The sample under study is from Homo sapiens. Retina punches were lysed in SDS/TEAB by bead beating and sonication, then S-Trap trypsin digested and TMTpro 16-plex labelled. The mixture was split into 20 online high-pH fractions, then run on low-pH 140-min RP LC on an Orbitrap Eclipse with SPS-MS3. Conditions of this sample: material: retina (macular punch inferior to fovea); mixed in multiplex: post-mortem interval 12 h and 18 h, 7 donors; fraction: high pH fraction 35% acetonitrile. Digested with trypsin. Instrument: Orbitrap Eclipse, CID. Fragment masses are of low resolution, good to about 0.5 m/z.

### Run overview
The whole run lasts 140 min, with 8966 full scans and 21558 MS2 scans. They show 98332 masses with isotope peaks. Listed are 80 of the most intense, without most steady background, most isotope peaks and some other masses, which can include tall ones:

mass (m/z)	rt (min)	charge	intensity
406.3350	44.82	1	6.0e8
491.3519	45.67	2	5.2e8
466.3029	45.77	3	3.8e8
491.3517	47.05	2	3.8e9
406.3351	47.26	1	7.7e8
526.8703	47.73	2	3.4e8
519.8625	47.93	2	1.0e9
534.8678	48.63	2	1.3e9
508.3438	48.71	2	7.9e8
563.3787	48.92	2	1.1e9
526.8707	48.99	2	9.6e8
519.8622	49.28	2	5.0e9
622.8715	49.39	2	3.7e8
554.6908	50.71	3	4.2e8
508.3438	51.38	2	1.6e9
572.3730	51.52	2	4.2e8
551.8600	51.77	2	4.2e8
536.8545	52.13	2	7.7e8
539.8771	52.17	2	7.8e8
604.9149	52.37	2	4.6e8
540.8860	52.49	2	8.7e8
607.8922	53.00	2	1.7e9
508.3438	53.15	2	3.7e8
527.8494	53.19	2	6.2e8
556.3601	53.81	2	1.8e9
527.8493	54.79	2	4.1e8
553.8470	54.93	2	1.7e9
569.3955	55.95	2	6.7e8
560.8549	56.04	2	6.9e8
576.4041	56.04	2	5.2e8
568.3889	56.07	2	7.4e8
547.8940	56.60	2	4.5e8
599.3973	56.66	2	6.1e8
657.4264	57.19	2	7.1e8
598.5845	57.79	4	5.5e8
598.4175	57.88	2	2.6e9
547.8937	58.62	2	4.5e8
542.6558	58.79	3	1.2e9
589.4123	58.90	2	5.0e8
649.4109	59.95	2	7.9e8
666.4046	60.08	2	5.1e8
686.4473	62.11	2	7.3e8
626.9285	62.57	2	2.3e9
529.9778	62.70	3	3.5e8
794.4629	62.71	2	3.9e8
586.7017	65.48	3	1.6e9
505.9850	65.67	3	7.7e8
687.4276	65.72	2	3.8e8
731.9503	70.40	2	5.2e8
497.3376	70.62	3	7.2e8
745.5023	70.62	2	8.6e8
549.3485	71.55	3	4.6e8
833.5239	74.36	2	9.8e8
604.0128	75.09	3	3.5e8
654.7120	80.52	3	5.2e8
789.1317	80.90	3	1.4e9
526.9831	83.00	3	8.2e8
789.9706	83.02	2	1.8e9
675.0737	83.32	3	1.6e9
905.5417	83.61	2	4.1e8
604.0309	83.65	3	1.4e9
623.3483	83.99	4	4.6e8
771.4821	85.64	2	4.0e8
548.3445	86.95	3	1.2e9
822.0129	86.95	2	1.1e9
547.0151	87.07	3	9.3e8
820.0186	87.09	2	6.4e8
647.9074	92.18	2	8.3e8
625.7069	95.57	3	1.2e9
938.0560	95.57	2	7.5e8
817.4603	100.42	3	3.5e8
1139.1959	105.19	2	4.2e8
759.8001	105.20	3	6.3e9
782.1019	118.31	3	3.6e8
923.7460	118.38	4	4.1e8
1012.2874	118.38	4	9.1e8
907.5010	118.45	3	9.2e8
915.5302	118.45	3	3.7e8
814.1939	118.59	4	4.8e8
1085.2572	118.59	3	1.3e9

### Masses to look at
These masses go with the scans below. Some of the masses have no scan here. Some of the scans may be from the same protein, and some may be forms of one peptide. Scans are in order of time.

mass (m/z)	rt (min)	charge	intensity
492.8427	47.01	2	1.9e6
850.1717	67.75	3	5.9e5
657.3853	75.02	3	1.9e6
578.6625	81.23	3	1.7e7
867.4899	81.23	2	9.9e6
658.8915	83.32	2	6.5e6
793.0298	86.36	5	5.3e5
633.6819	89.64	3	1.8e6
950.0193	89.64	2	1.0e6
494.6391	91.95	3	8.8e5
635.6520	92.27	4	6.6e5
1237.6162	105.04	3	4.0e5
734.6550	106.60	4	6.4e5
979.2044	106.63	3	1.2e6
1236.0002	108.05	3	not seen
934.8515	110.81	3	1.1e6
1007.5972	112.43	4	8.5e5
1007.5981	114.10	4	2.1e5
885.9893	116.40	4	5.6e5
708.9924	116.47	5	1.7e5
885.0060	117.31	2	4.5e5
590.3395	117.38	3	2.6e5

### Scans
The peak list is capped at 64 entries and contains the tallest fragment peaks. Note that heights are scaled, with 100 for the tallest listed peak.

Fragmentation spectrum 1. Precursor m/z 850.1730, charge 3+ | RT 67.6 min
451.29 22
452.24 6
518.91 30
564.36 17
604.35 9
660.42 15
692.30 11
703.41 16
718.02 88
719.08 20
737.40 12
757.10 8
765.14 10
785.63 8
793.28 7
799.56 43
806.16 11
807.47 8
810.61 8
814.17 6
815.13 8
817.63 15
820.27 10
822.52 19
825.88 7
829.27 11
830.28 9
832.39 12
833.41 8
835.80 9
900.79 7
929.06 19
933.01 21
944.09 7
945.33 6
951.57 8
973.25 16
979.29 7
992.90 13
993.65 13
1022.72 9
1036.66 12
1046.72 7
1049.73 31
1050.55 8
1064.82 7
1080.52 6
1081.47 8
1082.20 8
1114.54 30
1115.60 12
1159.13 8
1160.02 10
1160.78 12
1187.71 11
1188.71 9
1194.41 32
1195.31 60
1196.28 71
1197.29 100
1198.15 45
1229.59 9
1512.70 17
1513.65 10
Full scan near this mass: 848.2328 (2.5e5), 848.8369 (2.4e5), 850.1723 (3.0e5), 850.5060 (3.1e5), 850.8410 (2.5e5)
Proposed peptide: (+304.21)-SLVK(+304.21)PSVDYVC(+57.02)QLK(+304.21)
Match confidence: 99%
Protein: Glutathione S-transferase LANCL1 (LANCL1, O43813)
Matched peaks: [(451.29, "y1"), (564.36, "y2"), (692.30, "y3"), (951.57, "y5"), (1114.54, "y6"), (1229.59, "y7"), (1512.70, "y10"), (757.10, "y10++"), (973.25, "y11++"), (1022.72, "y12++"), (604.35, "b3"), (1036.66, "b4"), (518.91, "b4++"), (660.42, "b7++"), (718.02, "b8++"), (799.56, "b9++"), (929.06, "b11++"), (992.90, "b12++"), (1049.73, "b13++"), (452.24, "y1 isotope"), (1115.60, "y6 isotope"), (1513.65, "y10 isotope")]

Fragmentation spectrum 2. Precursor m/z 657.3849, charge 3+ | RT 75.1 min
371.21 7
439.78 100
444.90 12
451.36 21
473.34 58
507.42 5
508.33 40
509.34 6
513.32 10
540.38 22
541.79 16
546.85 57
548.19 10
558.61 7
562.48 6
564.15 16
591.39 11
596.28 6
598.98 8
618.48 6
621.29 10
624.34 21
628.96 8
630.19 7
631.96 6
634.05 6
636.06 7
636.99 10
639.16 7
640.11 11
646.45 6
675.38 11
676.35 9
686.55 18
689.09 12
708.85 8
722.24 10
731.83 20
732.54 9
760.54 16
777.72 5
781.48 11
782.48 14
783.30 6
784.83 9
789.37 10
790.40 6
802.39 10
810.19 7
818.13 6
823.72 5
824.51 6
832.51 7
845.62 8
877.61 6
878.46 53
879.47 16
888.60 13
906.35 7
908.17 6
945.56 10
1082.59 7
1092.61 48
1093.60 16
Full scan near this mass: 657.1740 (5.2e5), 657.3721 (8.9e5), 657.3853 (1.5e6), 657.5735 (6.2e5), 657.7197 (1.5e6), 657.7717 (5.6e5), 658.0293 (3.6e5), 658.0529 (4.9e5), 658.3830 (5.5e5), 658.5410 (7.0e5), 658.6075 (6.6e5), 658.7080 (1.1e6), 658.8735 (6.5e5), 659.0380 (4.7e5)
Proposed peptide: (+304.21)-ASVVQVGFPC(+57.02)LGK(+304.21)
Match confidence: 99%
Protein: Wnt inhibitory factor 1 (WIF1, Q9Y5W5)
Matched peaks: [(451.36, "y1"), (508.33, "y2"), (621.29, "y3"), (781.48, "y4"), (878.46, "y5"), (439.78, "y5++"), (513.32, "y6++"), (1082.59, "y7"), (541.79, "y7++"), (591.39, "y8++"), (562.48, "b3"), (789.37, "b5"), (888.60, "b6"), (444.90, "b6++"), (945.56, "b7"), (473.34, "b7++"), (1092.61, "b8"), (546.85, "b8++"), (675.38, "b10++"), (731.83, "b11++"), (760.54, "b12++"), (509.34, "y2 isotope"), (790.40, "b5 isotope"), (879.47, "y5 isotope"), (1093.60, "b8 isotope")]

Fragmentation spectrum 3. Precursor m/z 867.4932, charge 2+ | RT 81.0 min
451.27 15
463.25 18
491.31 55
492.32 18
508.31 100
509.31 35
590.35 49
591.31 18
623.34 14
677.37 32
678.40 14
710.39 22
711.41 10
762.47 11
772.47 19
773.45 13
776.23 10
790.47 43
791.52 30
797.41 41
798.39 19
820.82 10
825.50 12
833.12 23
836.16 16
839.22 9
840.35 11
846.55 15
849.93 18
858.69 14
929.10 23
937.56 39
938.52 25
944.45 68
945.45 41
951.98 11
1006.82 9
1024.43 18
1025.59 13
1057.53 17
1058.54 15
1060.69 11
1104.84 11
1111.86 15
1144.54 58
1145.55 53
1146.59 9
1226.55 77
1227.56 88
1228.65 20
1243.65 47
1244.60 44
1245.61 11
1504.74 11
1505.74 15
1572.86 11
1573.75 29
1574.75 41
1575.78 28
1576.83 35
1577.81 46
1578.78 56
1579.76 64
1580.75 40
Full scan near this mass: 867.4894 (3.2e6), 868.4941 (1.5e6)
Proposed peptide: (+304.21)-WVSIFSSDGK(+304.21)
Match confidence: 99%
Protein: Tripartite motif-containing protein 2 (TRIM2, Q9C040)
Matched peaks: [(451.27, "y1"), (508.31, "y2"), (623.34, "y3"), (710.39, "y4"), (797.41, "y5"), (944.45, "y6"), (1057.53, "y7"), (1144.54, "y8"), (1243.65, "y9"), (491.31, "b1"), (590.35, "b2"), (677.37, "b3"), (790.47, "b4"), (937.56, "b5"), (1024.43, "b6"), (1226.55, "b8"), (772.47, "b4-H2O"), (463.25, "a1"), (762.47, "a4"), (858.69, "parent-H2O++"), (492.32, "b1 isotope"), (509.31, "y2 isotope"), (591.31, "b2 isotope"), (678.40, "b3 isotope"), (711.41, "y4 isotope"), (798.39, "y5 isotope"), (938.52, "b5 isotope"), (945.45, "y6 isotope"), (1025.59, "b6 isotope"), (1244.60, "y9 isotope")]

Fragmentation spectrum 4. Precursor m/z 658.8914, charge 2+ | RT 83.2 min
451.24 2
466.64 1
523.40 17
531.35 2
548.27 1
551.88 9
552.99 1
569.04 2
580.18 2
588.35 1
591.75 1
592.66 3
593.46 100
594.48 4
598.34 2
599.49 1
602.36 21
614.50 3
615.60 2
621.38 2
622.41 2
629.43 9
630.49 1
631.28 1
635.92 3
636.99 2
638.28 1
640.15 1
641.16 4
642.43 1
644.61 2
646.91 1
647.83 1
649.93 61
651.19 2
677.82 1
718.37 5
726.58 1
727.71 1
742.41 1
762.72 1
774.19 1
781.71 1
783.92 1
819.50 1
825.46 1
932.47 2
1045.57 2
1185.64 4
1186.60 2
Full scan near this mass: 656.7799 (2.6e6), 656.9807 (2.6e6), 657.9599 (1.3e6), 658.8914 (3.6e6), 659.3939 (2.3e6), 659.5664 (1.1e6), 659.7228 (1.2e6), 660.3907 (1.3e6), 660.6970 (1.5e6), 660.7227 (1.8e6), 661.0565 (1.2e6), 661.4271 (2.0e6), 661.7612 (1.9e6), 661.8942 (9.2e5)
Proposed peptide: not identified

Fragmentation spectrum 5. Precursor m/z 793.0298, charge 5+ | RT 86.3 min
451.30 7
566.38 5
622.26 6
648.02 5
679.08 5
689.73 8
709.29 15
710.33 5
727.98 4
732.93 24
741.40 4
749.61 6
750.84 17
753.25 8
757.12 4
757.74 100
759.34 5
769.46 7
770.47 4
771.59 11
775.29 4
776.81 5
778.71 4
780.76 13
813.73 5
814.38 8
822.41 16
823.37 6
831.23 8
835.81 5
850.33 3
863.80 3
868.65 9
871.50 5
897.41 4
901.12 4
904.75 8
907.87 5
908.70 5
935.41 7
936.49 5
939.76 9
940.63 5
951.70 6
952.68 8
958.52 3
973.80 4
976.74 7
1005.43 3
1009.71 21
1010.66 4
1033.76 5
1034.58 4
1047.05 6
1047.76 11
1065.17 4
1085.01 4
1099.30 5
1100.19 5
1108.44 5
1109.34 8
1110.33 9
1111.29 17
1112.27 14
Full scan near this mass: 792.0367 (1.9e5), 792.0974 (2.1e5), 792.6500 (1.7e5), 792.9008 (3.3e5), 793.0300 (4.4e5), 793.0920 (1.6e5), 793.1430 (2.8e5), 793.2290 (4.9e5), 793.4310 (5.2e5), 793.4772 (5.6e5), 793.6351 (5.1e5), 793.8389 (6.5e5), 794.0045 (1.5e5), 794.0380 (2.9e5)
Proposed peptide: (+304.21)-IHWESASLLRSEETK(+304.21)ENEGFTVTAEGK(+304.21)
Match confidence: 20%
Alternatives: (+304.21)-REVSEHGRHLQQYFNLFVM(+15.99)YANLGVAEK(+304.21) with an M+1 precursor (20%)
Matched peaks, taking the likeliest candidate: [(451.30, "y1"), (822.41, "y17+++"), (741.40, "b3"), (1009.71, "y7 or y13++")]

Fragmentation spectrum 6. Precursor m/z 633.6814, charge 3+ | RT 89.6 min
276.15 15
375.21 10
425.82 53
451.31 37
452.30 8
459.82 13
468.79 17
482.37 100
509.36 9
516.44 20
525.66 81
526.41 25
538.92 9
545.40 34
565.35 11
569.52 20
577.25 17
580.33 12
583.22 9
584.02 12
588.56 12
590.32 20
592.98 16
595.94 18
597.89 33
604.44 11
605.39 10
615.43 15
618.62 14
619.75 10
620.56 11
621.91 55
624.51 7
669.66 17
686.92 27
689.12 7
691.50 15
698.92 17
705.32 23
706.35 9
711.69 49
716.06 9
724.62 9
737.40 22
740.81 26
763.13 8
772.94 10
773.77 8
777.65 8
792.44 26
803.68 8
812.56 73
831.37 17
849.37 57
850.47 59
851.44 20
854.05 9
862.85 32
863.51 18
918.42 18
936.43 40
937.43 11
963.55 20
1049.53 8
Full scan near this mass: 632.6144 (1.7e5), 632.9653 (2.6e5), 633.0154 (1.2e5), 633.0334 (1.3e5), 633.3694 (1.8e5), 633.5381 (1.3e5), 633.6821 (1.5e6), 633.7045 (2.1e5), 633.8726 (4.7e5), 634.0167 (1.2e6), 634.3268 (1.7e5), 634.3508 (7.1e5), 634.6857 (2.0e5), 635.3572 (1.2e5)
Proposed peptide: (+304.21)-VFWLLSGSDSQVTR
Match confidence: 99%
Protein: Threonine synthase-like 2 (THNSL2, Q86YJ6)
Matched peaks: [(276.15, "y2"), (375.21, "y3"), (590.32, "y5"), (705.32, "y6"), (792.44, "y7"), (849.37, "y8"), (936.43, "y9"), (468.79, "y9++"), (1049.53, "y10"), (525.66, "y10++"), (737.40, "b3"), (850.47, "b4"), (963.55, "b5"), (597.89, "b8++"), (698.92, "b10++"), (763.13, "b11++"), (812.56, "b12++"), (862.85, "b13++"), (545.40, "b7-H2O++"), (854.05, "b13-H2O++"), (706.35, "y6 isotope"), (851.44, "b4 isotope"), (937.43, "y9 isotope")]

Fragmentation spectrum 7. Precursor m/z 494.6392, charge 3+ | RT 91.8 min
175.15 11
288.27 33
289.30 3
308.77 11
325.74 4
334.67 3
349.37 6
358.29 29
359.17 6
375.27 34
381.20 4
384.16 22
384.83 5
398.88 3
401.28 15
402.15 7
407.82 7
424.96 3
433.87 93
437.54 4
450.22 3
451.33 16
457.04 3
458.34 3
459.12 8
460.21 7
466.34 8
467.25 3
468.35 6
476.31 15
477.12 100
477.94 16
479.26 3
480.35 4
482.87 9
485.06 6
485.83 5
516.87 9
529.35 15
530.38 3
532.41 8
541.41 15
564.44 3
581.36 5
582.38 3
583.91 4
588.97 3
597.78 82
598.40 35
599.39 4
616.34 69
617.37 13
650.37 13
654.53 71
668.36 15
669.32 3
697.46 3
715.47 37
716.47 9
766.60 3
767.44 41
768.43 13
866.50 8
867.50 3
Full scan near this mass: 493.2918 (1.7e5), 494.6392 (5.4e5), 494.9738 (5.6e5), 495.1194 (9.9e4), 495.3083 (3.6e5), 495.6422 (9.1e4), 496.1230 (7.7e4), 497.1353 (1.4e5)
Proposed peptide: (+304.21)-LYSVVSQLIR
Match confidence: 99%
Protein: Ubiquitin carboxyl-terminal hydrolase 9X (USP9X, Q93008) (or a close relative)
Matched peaks: [(175.15, "y1"), (288.27, "y2"), (401.28, "y3"), (529.35, "y4"), (616.34, "y5"), (308.77, "y5++"), (715.47, "y6"), (358.29, "y6++"), (407.82, "y7++"), (451.33, "y8++"), (581.36, "b2"), (668.36, "b3"), (767.44, "b4"), (866.50, "b5"), (433.87, "b5++"), (477.12, "b6++"), (541.41, "b7++"), (597.78, "b8++"), (654.53, "b9++"), (697.46, "y6-H2O"), (650.37, "b3-H2O"), (532.41, "b7-H2O++"), (384.16, "y3-NH3 or b4++"), (530.38, "y4 isotope"), (617.37, "y5 isotope"), (669.32, "b3 isotope"), (716.47, "y6 isotope"), (768.43, "b4 isotope"), (867.50, "b5 isotope")]

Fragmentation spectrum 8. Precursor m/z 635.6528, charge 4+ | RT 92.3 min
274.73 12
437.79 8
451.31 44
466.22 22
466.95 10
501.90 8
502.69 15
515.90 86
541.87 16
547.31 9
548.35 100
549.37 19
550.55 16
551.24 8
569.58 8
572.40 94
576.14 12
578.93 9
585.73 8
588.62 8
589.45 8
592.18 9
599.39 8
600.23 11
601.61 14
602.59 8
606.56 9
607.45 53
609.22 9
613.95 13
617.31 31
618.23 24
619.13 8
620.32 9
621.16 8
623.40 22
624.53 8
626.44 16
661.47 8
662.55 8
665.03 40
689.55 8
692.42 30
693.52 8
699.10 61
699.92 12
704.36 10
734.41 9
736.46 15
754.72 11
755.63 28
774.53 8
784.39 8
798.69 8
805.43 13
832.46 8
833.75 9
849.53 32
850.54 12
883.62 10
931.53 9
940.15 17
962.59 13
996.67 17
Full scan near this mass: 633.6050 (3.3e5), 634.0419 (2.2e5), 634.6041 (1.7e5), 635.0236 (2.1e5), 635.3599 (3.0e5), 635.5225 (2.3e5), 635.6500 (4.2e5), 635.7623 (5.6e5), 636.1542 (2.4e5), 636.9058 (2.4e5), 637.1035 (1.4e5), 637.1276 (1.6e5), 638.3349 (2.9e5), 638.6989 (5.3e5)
Proposed peptide: (+304.21)-VTIAQGGVLPNIQAVLLPK(+304.21)
Match confidence: 99%
Protein: Histone H2AX (H2AX, P16104) (or a close relative)
Matched peaks: [(451.31, "y1"), (548.35, "y2"), (661.47, "y3"), (774.53, "y4"), (699.10, "y10++"), (755.63, "y11++"), (833.75, "y13++"), (689.55, "b4"), (931.53, "b7"), (515.90, "b8++"), (572.40, "b9++"), (734.41, "b12++"), (798.69, "b13++"), (883.62, "b15++"), (940.15, "b16++"), (996.67, "b17++"), (549.37, "y2 isotope")]

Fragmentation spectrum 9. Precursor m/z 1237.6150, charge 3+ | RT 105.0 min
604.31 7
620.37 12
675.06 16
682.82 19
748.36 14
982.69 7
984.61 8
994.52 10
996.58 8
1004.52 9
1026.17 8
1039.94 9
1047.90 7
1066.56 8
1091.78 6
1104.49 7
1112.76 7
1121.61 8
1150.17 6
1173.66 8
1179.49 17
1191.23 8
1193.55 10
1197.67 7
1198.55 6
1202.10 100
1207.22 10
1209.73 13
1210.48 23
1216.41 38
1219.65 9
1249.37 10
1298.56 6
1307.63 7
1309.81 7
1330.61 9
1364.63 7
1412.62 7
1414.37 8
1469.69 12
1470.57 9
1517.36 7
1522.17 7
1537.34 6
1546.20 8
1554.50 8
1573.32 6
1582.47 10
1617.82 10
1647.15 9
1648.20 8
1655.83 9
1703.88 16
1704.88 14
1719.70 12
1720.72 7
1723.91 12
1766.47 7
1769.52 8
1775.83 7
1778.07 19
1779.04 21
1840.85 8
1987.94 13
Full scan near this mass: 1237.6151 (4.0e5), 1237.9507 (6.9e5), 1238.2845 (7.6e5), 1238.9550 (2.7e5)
Proposed peptide: (+304.21)-LSDQC(+57.02)TGLQGFLVFHSFGGGTGSGFTSLLMER
Match confidence: 99%
Protein: Tubulin alpha-4A chain (TUBA4A, P68366)
Matched peaks: [(748.36, "y6"), (996.58, "y8"), (1197.67, "y11"), (1298.56, "y12"), (1412.62, "y14"), (1469.69, "y15"), (1703.88, "y17"), (1840.85, "y18"), (1987.94, "y19"), (994.52, "y19++"), (1202.10, "y23++"), (1546.20, "y29++"), (1647.15, "y31++"), (620.37, "b3"), (1066.56, "b7"), (1307.63, "b9"), (1364.63, "b10"), (682.82, "b10++"), (1723.91, "b13"), (1004.52, "b15++"), (1047.90, "b16++"), (1121.61, "b17++"), (1150.17, "b18++"), (1207.22, "b20++"), (1582.47, "b28++"), (1193.55, "y23-H2O++"), (1537.34, "y29-H2O++"), (1112.76, "b17-H2O++"), (1573.32, "b28-H2O++"), (1179.49, "b8 or y11-H2O"), (1198.55, "y11 isotope"), (1470.57, "y15 isotope"), (1704.88, "y17 isotope")]

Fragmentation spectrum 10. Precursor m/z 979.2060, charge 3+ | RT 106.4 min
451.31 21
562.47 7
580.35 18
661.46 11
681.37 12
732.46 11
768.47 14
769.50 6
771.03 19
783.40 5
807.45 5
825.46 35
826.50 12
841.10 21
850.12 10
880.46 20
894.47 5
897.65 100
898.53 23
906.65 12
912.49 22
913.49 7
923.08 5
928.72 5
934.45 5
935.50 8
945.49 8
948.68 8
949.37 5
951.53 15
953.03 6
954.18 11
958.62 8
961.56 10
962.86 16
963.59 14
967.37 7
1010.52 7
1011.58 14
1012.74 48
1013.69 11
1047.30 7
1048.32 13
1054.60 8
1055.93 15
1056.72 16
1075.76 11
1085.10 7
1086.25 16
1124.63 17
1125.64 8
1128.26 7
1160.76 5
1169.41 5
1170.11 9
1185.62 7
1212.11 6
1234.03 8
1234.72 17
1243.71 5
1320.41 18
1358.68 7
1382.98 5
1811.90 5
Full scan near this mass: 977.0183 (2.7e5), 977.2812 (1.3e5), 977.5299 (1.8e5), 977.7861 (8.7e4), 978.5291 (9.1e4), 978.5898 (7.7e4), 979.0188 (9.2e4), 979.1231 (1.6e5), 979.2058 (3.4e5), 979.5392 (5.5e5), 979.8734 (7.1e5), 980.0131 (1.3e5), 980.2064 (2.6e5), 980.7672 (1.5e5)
Proposed peptide: (+304.21)-DSIYSLAMNQLGTIIVSGSTEK(+304.21)
Match confidence: 99%
Protein: WD repeat-containing protein 48 (WDR48, Q8TAF3)
Matched peaks: [(451.31, "y1"), (580.35, "y2"), (681.37, "y3"), (768.47, "y4"), (825.46, "y5"), (912.49, "y6"), (1011.58, "y7"), (1124.63, "y8"), (783.40, "b4"), (1054.60, "b7"), (1185.62, "b8"), (771.03, "b11++"), (850.12, "b13++"), (1811.90, "b14"), (906.65, "b14++"), (962.86, "b15++"), (1012.74, "b16++"), (1055.93, "b17++"), (1128.26, "b19++"), (562.47, "y2-H2O"), (807.45, "y5-H2O"), (894.47, "y6-H2O"), (841.10, "b13-H2O++"), (897.65, "b14-H2O++"), (954.18, "b15-H2O++"), (1047.30, "b17-H2O++"), (1075.76, "b18-H2O++"), (1234.03, "b21-H2O++"), (1170.11, "b20-H2O++ or b20-NH3++"), (769.50, "y4 isotope"), (826.50, "y5 isotope"), (913.49, "y6 isotope"), (1125.64, "y8 isotope")]

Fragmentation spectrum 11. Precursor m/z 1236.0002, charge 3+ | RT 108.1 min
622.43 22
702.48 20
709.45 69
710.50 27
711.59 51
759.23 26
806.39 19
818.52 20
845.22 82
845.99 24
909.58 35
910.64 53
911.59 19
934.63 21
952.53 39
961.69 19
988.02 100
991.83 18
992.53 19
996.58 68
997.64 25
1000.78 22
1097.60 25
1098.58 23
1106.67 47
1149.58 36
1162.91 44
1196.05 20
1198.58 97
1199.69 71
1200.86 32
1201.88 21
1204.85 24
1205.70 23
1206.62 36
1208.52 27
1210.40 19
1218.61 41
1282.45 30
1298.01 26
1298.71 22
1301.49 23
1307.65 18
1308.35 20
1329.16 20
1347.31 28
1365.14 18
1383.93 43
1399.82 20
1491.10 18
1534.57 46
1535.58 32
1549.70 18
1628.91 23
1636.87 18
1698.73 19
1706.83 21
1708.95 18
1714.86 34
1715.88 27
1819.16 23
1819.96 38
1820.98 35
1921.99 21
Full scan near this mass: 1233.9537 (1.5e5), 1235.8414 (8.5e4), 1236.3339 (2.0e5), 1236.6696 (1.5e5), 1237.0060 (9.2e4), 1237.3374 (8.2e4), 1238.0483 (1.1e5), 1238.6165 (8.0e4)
Proposed peptide: (+304.21)-QIFLWDVNTLTALTASN(+0.98)NTVTTSSLSGNK(+304.21)
Match confidence: 30%
Alternatives: (+304.21)-QIFLWDVNTLTALTASNN(+0.98)TVTTSSLSGNK(+304.21) (20%); (+304.21)-QIFLWDVN(+0.98)TLTALTASNNTVTTSSLSGNK(+304.21) (10%)
Protein: WD repeat-containing protein 48 (WDR48, Q8TAF3), if the peptide is right
Matched peaks, taking the likeliest candidate: [(622.43, "y3"), (709.45, "y4"), (909.58, "y6"), (1097.60, "y8"), (1198.58, "y9"), (1714.86, "y14"), (1000.78, "y17++"), (806.39, "b4"), (992.53, "b5"), (1206.62, "b7"), (711.59, "b9++"), (818.52, "b11++"), (1706.83, "b12"), (1819.96, "b13"), (910.64, "b13++"), (1196.05, "b19-H2O++"), (996.58, "y7 or b15++"), (710.50, "y4 isotope"), (1199.69, "y9 isotope"), (1715.88, "y14 isotope"), (1820.98, "b13 isotope")]

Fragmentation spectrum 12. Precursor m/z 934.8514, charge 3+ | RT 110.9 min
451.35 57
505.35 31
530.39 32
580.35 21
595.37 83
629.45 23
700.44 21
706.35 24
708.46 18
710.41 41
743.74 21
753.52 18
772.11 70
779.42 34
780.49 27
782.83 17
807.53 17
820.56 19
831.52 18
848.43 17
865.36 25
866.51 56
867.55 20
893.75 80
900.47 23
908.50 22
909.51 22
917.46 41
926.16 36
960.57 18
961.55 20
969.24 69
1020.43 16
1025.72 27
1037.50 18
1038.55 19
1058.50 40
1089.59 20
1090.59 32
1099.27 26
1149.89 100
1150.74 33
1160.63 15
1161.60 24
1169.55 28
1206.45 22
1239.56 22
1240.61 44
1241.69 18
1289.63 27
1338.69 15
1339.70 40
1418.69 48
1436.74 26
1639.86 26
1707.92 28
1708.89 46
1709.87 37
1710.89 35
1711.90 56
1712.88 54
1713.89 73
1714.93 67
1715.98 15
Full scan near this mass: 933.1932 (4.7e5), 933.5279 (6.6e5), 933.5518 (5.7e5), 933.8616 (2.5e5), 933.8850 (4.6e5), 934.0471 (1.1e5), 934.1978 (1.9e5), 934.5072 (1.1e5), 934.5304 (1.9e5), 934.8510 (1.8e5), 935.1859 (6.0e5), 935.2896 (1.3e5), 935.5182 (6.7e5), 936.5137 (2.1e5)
Proposed peptide: (+304.21)-SITFLC(+47.98)GDAGPLAVAAVLYHK(+304.21)
Match confidence: 90%
Protein: Glutathione S-transferase LANCL1 (LANCL1, O43813)
Matched peaks: [(451.35, "y1"), (743.74, "y11++"), (772.11, "y12++"), (807.53, "y13++"), (865.36, "y14++"), (893.75, "y15++"), (969.24, "y16++"), (1025.72, "y17++"), (1149.89, "y19++"), (1206.45, "y20++"), (505.35, "b2"), (753.52, "b4"), (866.51, "b5"), (848.43, "b5-H2O"), (1161.60, "a8"), (1099.27, "y18++ or b19-H2O++"), (867.55, "b5 isotope")]

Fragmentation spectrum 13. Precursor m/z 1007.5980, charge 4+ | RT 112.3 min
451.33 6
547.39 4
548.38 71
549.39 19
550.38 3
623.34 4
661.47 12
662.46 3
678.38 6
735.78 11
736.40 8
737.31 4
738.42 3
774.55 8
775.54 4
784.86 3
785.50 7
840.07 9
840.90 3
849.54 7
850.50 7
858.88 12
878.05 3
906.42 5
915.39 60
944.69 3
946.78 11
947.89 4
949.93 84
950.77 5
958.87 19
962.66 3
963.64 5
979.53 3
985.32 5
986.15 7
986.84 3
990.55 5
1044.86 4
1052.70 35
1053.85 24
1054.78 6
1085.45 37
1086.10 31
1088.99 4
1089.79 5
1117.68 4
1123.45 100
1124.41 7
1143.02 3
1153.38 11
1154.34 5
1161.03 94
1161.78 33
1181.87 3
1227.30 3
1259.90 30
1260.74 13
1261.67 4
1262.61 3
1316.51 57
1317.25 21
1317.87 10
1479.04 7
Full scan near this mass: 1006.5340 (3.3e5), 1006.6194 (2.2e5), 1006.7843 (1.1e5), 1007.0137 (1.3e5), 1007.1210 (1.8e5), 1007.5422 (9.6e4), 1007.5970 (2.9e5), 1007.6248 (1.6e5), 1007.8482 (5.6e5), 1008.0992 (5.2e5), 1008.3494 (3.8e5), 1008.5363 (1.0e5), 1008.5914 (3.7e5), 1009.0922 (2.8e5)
Relative to scan 8, the neutral mass is about 1487.78 Da heavier. Recurring here: scan 8's y1, y2, y3 and y4. Shifted by that mass, divided by the ion's charge: that scan's b8++ to 1259.90 (b19++ here), b9++ to 1316.51 (b20++ here).
Proposed peptide: (+304.21)-N(+0.98)DEELNK(+304.21)LLGGVTIAQGGVLPNIQAVLLPK(+304.21)
Match confidence: 65%
Alternatives: (+304.21)-NDEELN(+0.98)K(+304.21)LLGGVTIAQGGVLPNIQAVLLPK(+304.21) (15%)
Protein: Histone H2AX (H2AX, P16104) (or a close relative)
Matched peaks, taking the likeliest candidate: [(451.33, "y1"), (548.38, "y2"), (661.47, "y3"), (774.55, "y4"), (944.69, "y6"), (906.42, "b5"), (840.07, "b9++"), (946.78, "b12++"), (1153.38, "b16++"), (1181.87, "b17++"), (1259.90, "b19++"), (1316.51, "b20++"), (549.39, "y2 isotope"), (662.46, "y3 isotope"), (775.54, "y4 isotope")]

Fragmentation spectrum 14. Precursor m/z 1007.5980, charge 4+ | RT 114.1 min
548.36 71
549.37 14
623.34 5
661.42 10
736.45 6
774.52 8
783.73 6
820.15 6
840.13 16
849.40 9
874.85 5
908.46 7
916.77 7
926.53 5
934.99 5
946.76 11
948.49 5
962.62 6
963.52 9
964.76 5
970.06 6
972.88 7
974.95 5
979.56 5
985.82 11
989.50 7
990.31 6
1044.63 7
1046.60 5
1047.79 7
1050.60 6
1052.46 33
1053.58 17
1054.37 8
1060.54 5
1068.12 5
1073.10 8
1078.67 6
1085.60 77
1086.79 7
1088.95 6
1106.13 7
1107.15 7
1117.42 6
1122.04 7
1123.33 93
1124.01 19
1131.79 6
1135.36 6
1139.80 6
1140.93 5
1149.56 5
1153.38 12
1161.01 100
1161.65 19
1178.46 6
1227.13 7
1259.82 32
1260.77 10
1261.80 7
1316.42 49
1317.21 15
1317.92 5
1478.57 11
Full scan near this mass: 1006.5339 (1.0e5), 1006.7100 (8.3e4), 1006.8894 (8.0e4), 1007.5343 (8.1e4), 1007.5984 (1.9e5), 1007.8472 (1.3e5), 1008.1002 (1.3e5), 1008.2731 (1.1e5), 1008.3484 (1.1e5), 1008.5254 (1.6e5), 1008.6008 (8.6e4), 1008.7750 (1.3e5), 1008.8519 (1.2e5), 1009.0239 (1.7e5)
Against scan 8, this peptide measures about 1487.78 Da heavier. Shared peaks include that scan's y2, y3 and y4. Shifted by that mass, divided by the ion's charge: that scan's b8++ to 1259.82 (b19++ here), b9++ to 1316.42 (b20++ here), b12++ to 1478.57 (b23++ here).
Proposed peptide: (+304.21)-N(+0.98)DEELNK(+304.21)LLGGVTIAQGGVLPNIQAVLLPK(+304.21)
Match confidence: 50%
Alternatives: (+304.21)-NDEELN(+0.98)K(+304.21)LLGGVTIAQGGVLPNIQAVLLPK(+304.21) (35%)
Protein: Histone H2AX (H2AX, P16104) (or a close relative)
Matched peaks, taking the likeliest candidate: [(548.36, "y2"), (661.42, "y3"), (774.52, "y4"), (840.13, "b9++"), (946.76, "b12++"), (1153.38, "b16++"), (1259.82, "b19++"), (1316.42, "b20++"), (1478.57, "b23++"), (549.37, "y2 isotope")]

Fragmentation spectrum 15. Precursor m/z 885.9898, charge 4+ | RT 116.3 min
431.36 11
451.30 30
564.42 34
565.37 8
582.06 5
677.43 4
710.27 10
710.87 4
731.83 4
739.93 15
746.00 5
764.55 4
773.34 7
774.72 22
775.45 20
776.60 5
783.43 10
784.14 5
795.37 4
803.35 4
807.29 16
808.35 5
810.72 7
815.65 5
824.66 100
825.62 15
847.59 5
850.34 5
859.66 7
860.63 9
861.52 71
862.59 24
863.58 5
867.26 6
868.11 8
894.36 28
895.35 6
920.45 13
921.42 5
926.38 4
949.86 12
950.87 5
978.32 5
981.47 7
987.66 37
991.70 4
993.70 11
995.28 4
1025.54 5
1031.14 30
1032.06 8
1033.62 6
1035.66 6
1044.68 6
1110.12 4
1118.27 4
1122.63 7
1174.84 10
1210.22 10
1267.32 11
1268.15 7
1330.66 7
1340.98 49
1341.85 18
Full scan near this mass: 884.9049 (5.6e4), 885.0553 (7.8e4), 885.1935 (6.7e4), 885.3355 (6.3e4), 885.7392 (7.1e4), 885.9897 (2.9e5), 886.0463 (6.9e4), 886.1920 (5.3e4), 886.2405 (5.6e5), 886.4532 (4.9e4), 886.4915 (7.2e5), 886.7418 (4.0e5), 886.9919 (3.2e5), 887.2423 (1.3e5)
Proposed peptide: (+304.21)-IMLSFHEEQEVLPETFLANFPSLIK(+304.21)
Match confidence: 99%
Protein: Protein O-GlcNAcase (OGA, O60502)
Matched peaks: [(451.30, "y1"), (564.42, "y2"), (677.43, "y3"), (764.55, "y4"), (861.52, "y5"), (431.36, "y5++"), (1122.63, "y7"), (1033.62, "b6"), (710.27, "b9++"), (774.72, "b10++"), (824.66, "b11++"), (1044.68, "b15++"), (1118.27, "b16++"), (1174.84, "b17++"), (1210.22, "b18++"), (1267.32, "b19++"), (1340.98, "b20++"), (920.45, "b13-H2O++"), (565.37, "y2 isotope"), (862.59, "y5 isotope")]

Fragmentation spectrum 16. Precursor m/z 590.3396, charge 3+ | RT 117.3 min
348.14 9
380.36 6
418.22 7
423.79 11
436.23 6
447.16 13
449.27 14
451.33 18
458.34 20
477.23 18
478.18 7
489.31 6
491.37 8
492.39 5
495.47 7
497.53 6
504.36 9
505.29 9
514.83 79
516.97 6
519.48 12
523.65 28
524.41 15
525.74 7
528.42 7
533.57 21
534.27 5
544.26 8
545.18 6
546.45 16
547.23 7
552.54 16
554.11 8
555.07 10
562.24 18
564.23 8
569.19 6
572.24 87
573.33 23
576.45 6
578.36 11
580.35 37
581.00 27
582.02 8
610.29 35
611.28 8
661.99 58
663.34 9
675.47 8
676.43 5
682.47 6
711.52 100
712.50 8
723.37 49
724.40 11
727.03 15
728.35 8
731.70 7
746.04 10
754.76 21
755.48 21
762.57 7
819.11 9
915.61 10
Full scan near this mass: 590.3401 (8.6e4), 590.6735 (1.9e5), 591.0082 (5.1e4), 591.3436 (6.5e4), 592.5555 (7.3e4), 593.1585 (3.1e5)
Proposed peptide: (+304.21)-IDLLSSLIYVSQN
Match confidence: 99%
Protein: Receptor-interacting serine/threonine-protein kinase 1 (RIPK1, Q13546)
Matched peaks: [(348.14, "y3"), (447.16, "y4"), (610.29, "y5"), (723.37, "y6"), (418.22, "b1"), (580.35, "b8++"), (661.99, "b9++"), (711.52, "b10++"), (819.11, "b12++"), (458.34, "b6-H2O++"), (514.83, "b7-H2O++"), (746.04, "b11-H2O++"), (611.28, "y5 isotope"), (724.40, "y6 isotope")]

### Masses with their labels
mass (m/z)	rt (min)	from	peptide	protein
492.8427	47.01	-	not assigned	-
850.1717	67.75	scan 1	(+304.21)-SLVK(+304.21)PSVDYVC(+57.02)QLK(+304.21)	LANCL1
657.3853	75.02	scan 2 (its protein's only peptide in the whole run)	(+304.21)-ASVVQVGFPC(+57.02)LGK(+304.21)	WIF1 (rests on one peptide)
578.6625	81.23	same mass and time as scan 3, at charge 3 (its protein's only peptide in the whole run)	(+304.21)-WVSIFSSDGK(+304.21)	TRIM2 (rests on one peptide)
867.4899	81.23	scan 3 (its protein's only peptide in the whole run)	(+304.21)-WVSIFSSDGK(+304.21)	TRIM2 (rests on one peptide)
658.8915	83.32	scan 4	not assigned	-
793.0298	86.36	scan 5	(+304.21)-IHWESASLLRSEETK(+304.21)ENEGFTVTAEGK(+304.21) (only a guess)	-
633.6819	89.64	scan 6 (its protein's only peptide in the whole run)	(+304.21)-VFWLLSGSDSQVTR	THNSL2 (rests on one peptide)
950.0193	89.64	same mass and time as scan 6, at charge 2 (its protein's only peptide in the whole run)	(+304.21)-VFWLLSGSDSQVTR	THNSL2 (rests on one peptide)
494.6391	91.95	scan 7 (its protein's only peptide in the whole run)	(+304.21)-LYSVVSQLIR	USP9X (or a close relative) (rests on one peptide)
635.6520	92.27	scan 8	(+304.21)-VTIAQGGVLPNIQAVLLPK(+304.21)	H2AX (or a close relative)
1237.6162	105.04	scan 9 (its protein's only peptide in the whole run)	(+304.21)-LSDQC(+57.02)TGLQGFLVFHSFGGGTGSGFTSLLMER	TUBA4A (rests on one peptide)
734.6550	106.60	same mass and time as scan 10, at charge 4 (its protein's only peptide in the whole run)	(+304.21)-DSIYSLAMNQLGTIIVSGSTEK(+304.21)	WDR48 (rests on one peptide)
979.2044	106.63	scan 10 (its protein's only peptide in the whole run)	(+304.21)-DSIYSLAMNQLGTIIVSGSTEK(+304.21)	WDR48 (rests on one peptide)
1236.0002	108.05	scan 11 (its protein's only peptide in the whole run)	(+304.21)-QIFLWDVNTLTALTASN(+0.98)NTVTTSSLSGNK(+304.21) (only a guess)	WDR48, if the peptide is right (rests on one peptide)
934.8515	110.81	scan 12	(+304.21)-SITFLC(+47.98)GDAGPLAVAAVLYHK(+304.21)	LANCL1
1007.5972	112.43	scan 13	(+304.21)-N(+0.98)DEELNK(+304.21)LLGGVTIAQGGVLPNIQAVLLPK(+304.21) (site uncertain)	H2AX (or a close relative)
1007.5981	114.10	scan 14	(+304.21)-N(+0.98)DEELNK(+304.21)LLGGVTIAQGGVLPNIQAVLLPK(+304.21) (site uncertain)	H2AX (or a close relative)
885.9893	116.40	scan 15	(+304.21)-IMLSFHEEQEVLPETFLANFPSLIK(+304.21)	OGA
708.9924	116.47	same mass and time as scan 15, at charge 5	(+304.21)-IMLSFHEEQEVLPETFLANFPSLIK(+304.21)	OGA
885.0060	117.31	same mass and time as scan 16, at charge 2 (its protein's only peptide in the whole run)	(+304.21)-IDLLSSLIYVSQN	RIPK1 (rests on one peptide)
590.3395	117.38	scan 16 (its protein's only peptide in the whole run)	(+304.21)-IDLLSSLIYVSQN	RIPK1 (rests on one peptide)

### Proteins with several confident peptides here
- Scans 1 and 12: 2 peptides of Glutathione S-transferase LANCL1 (LANCL1, O43813). These scans cover residues 103-123 and 242-255 of its 399 residues.
- Scans 8, 13 and 14: 2 peptides of Histone H2AX (H2AX, P16104). These scans cover residues 90-119 of its 143 residues. Each could also come from a close relative.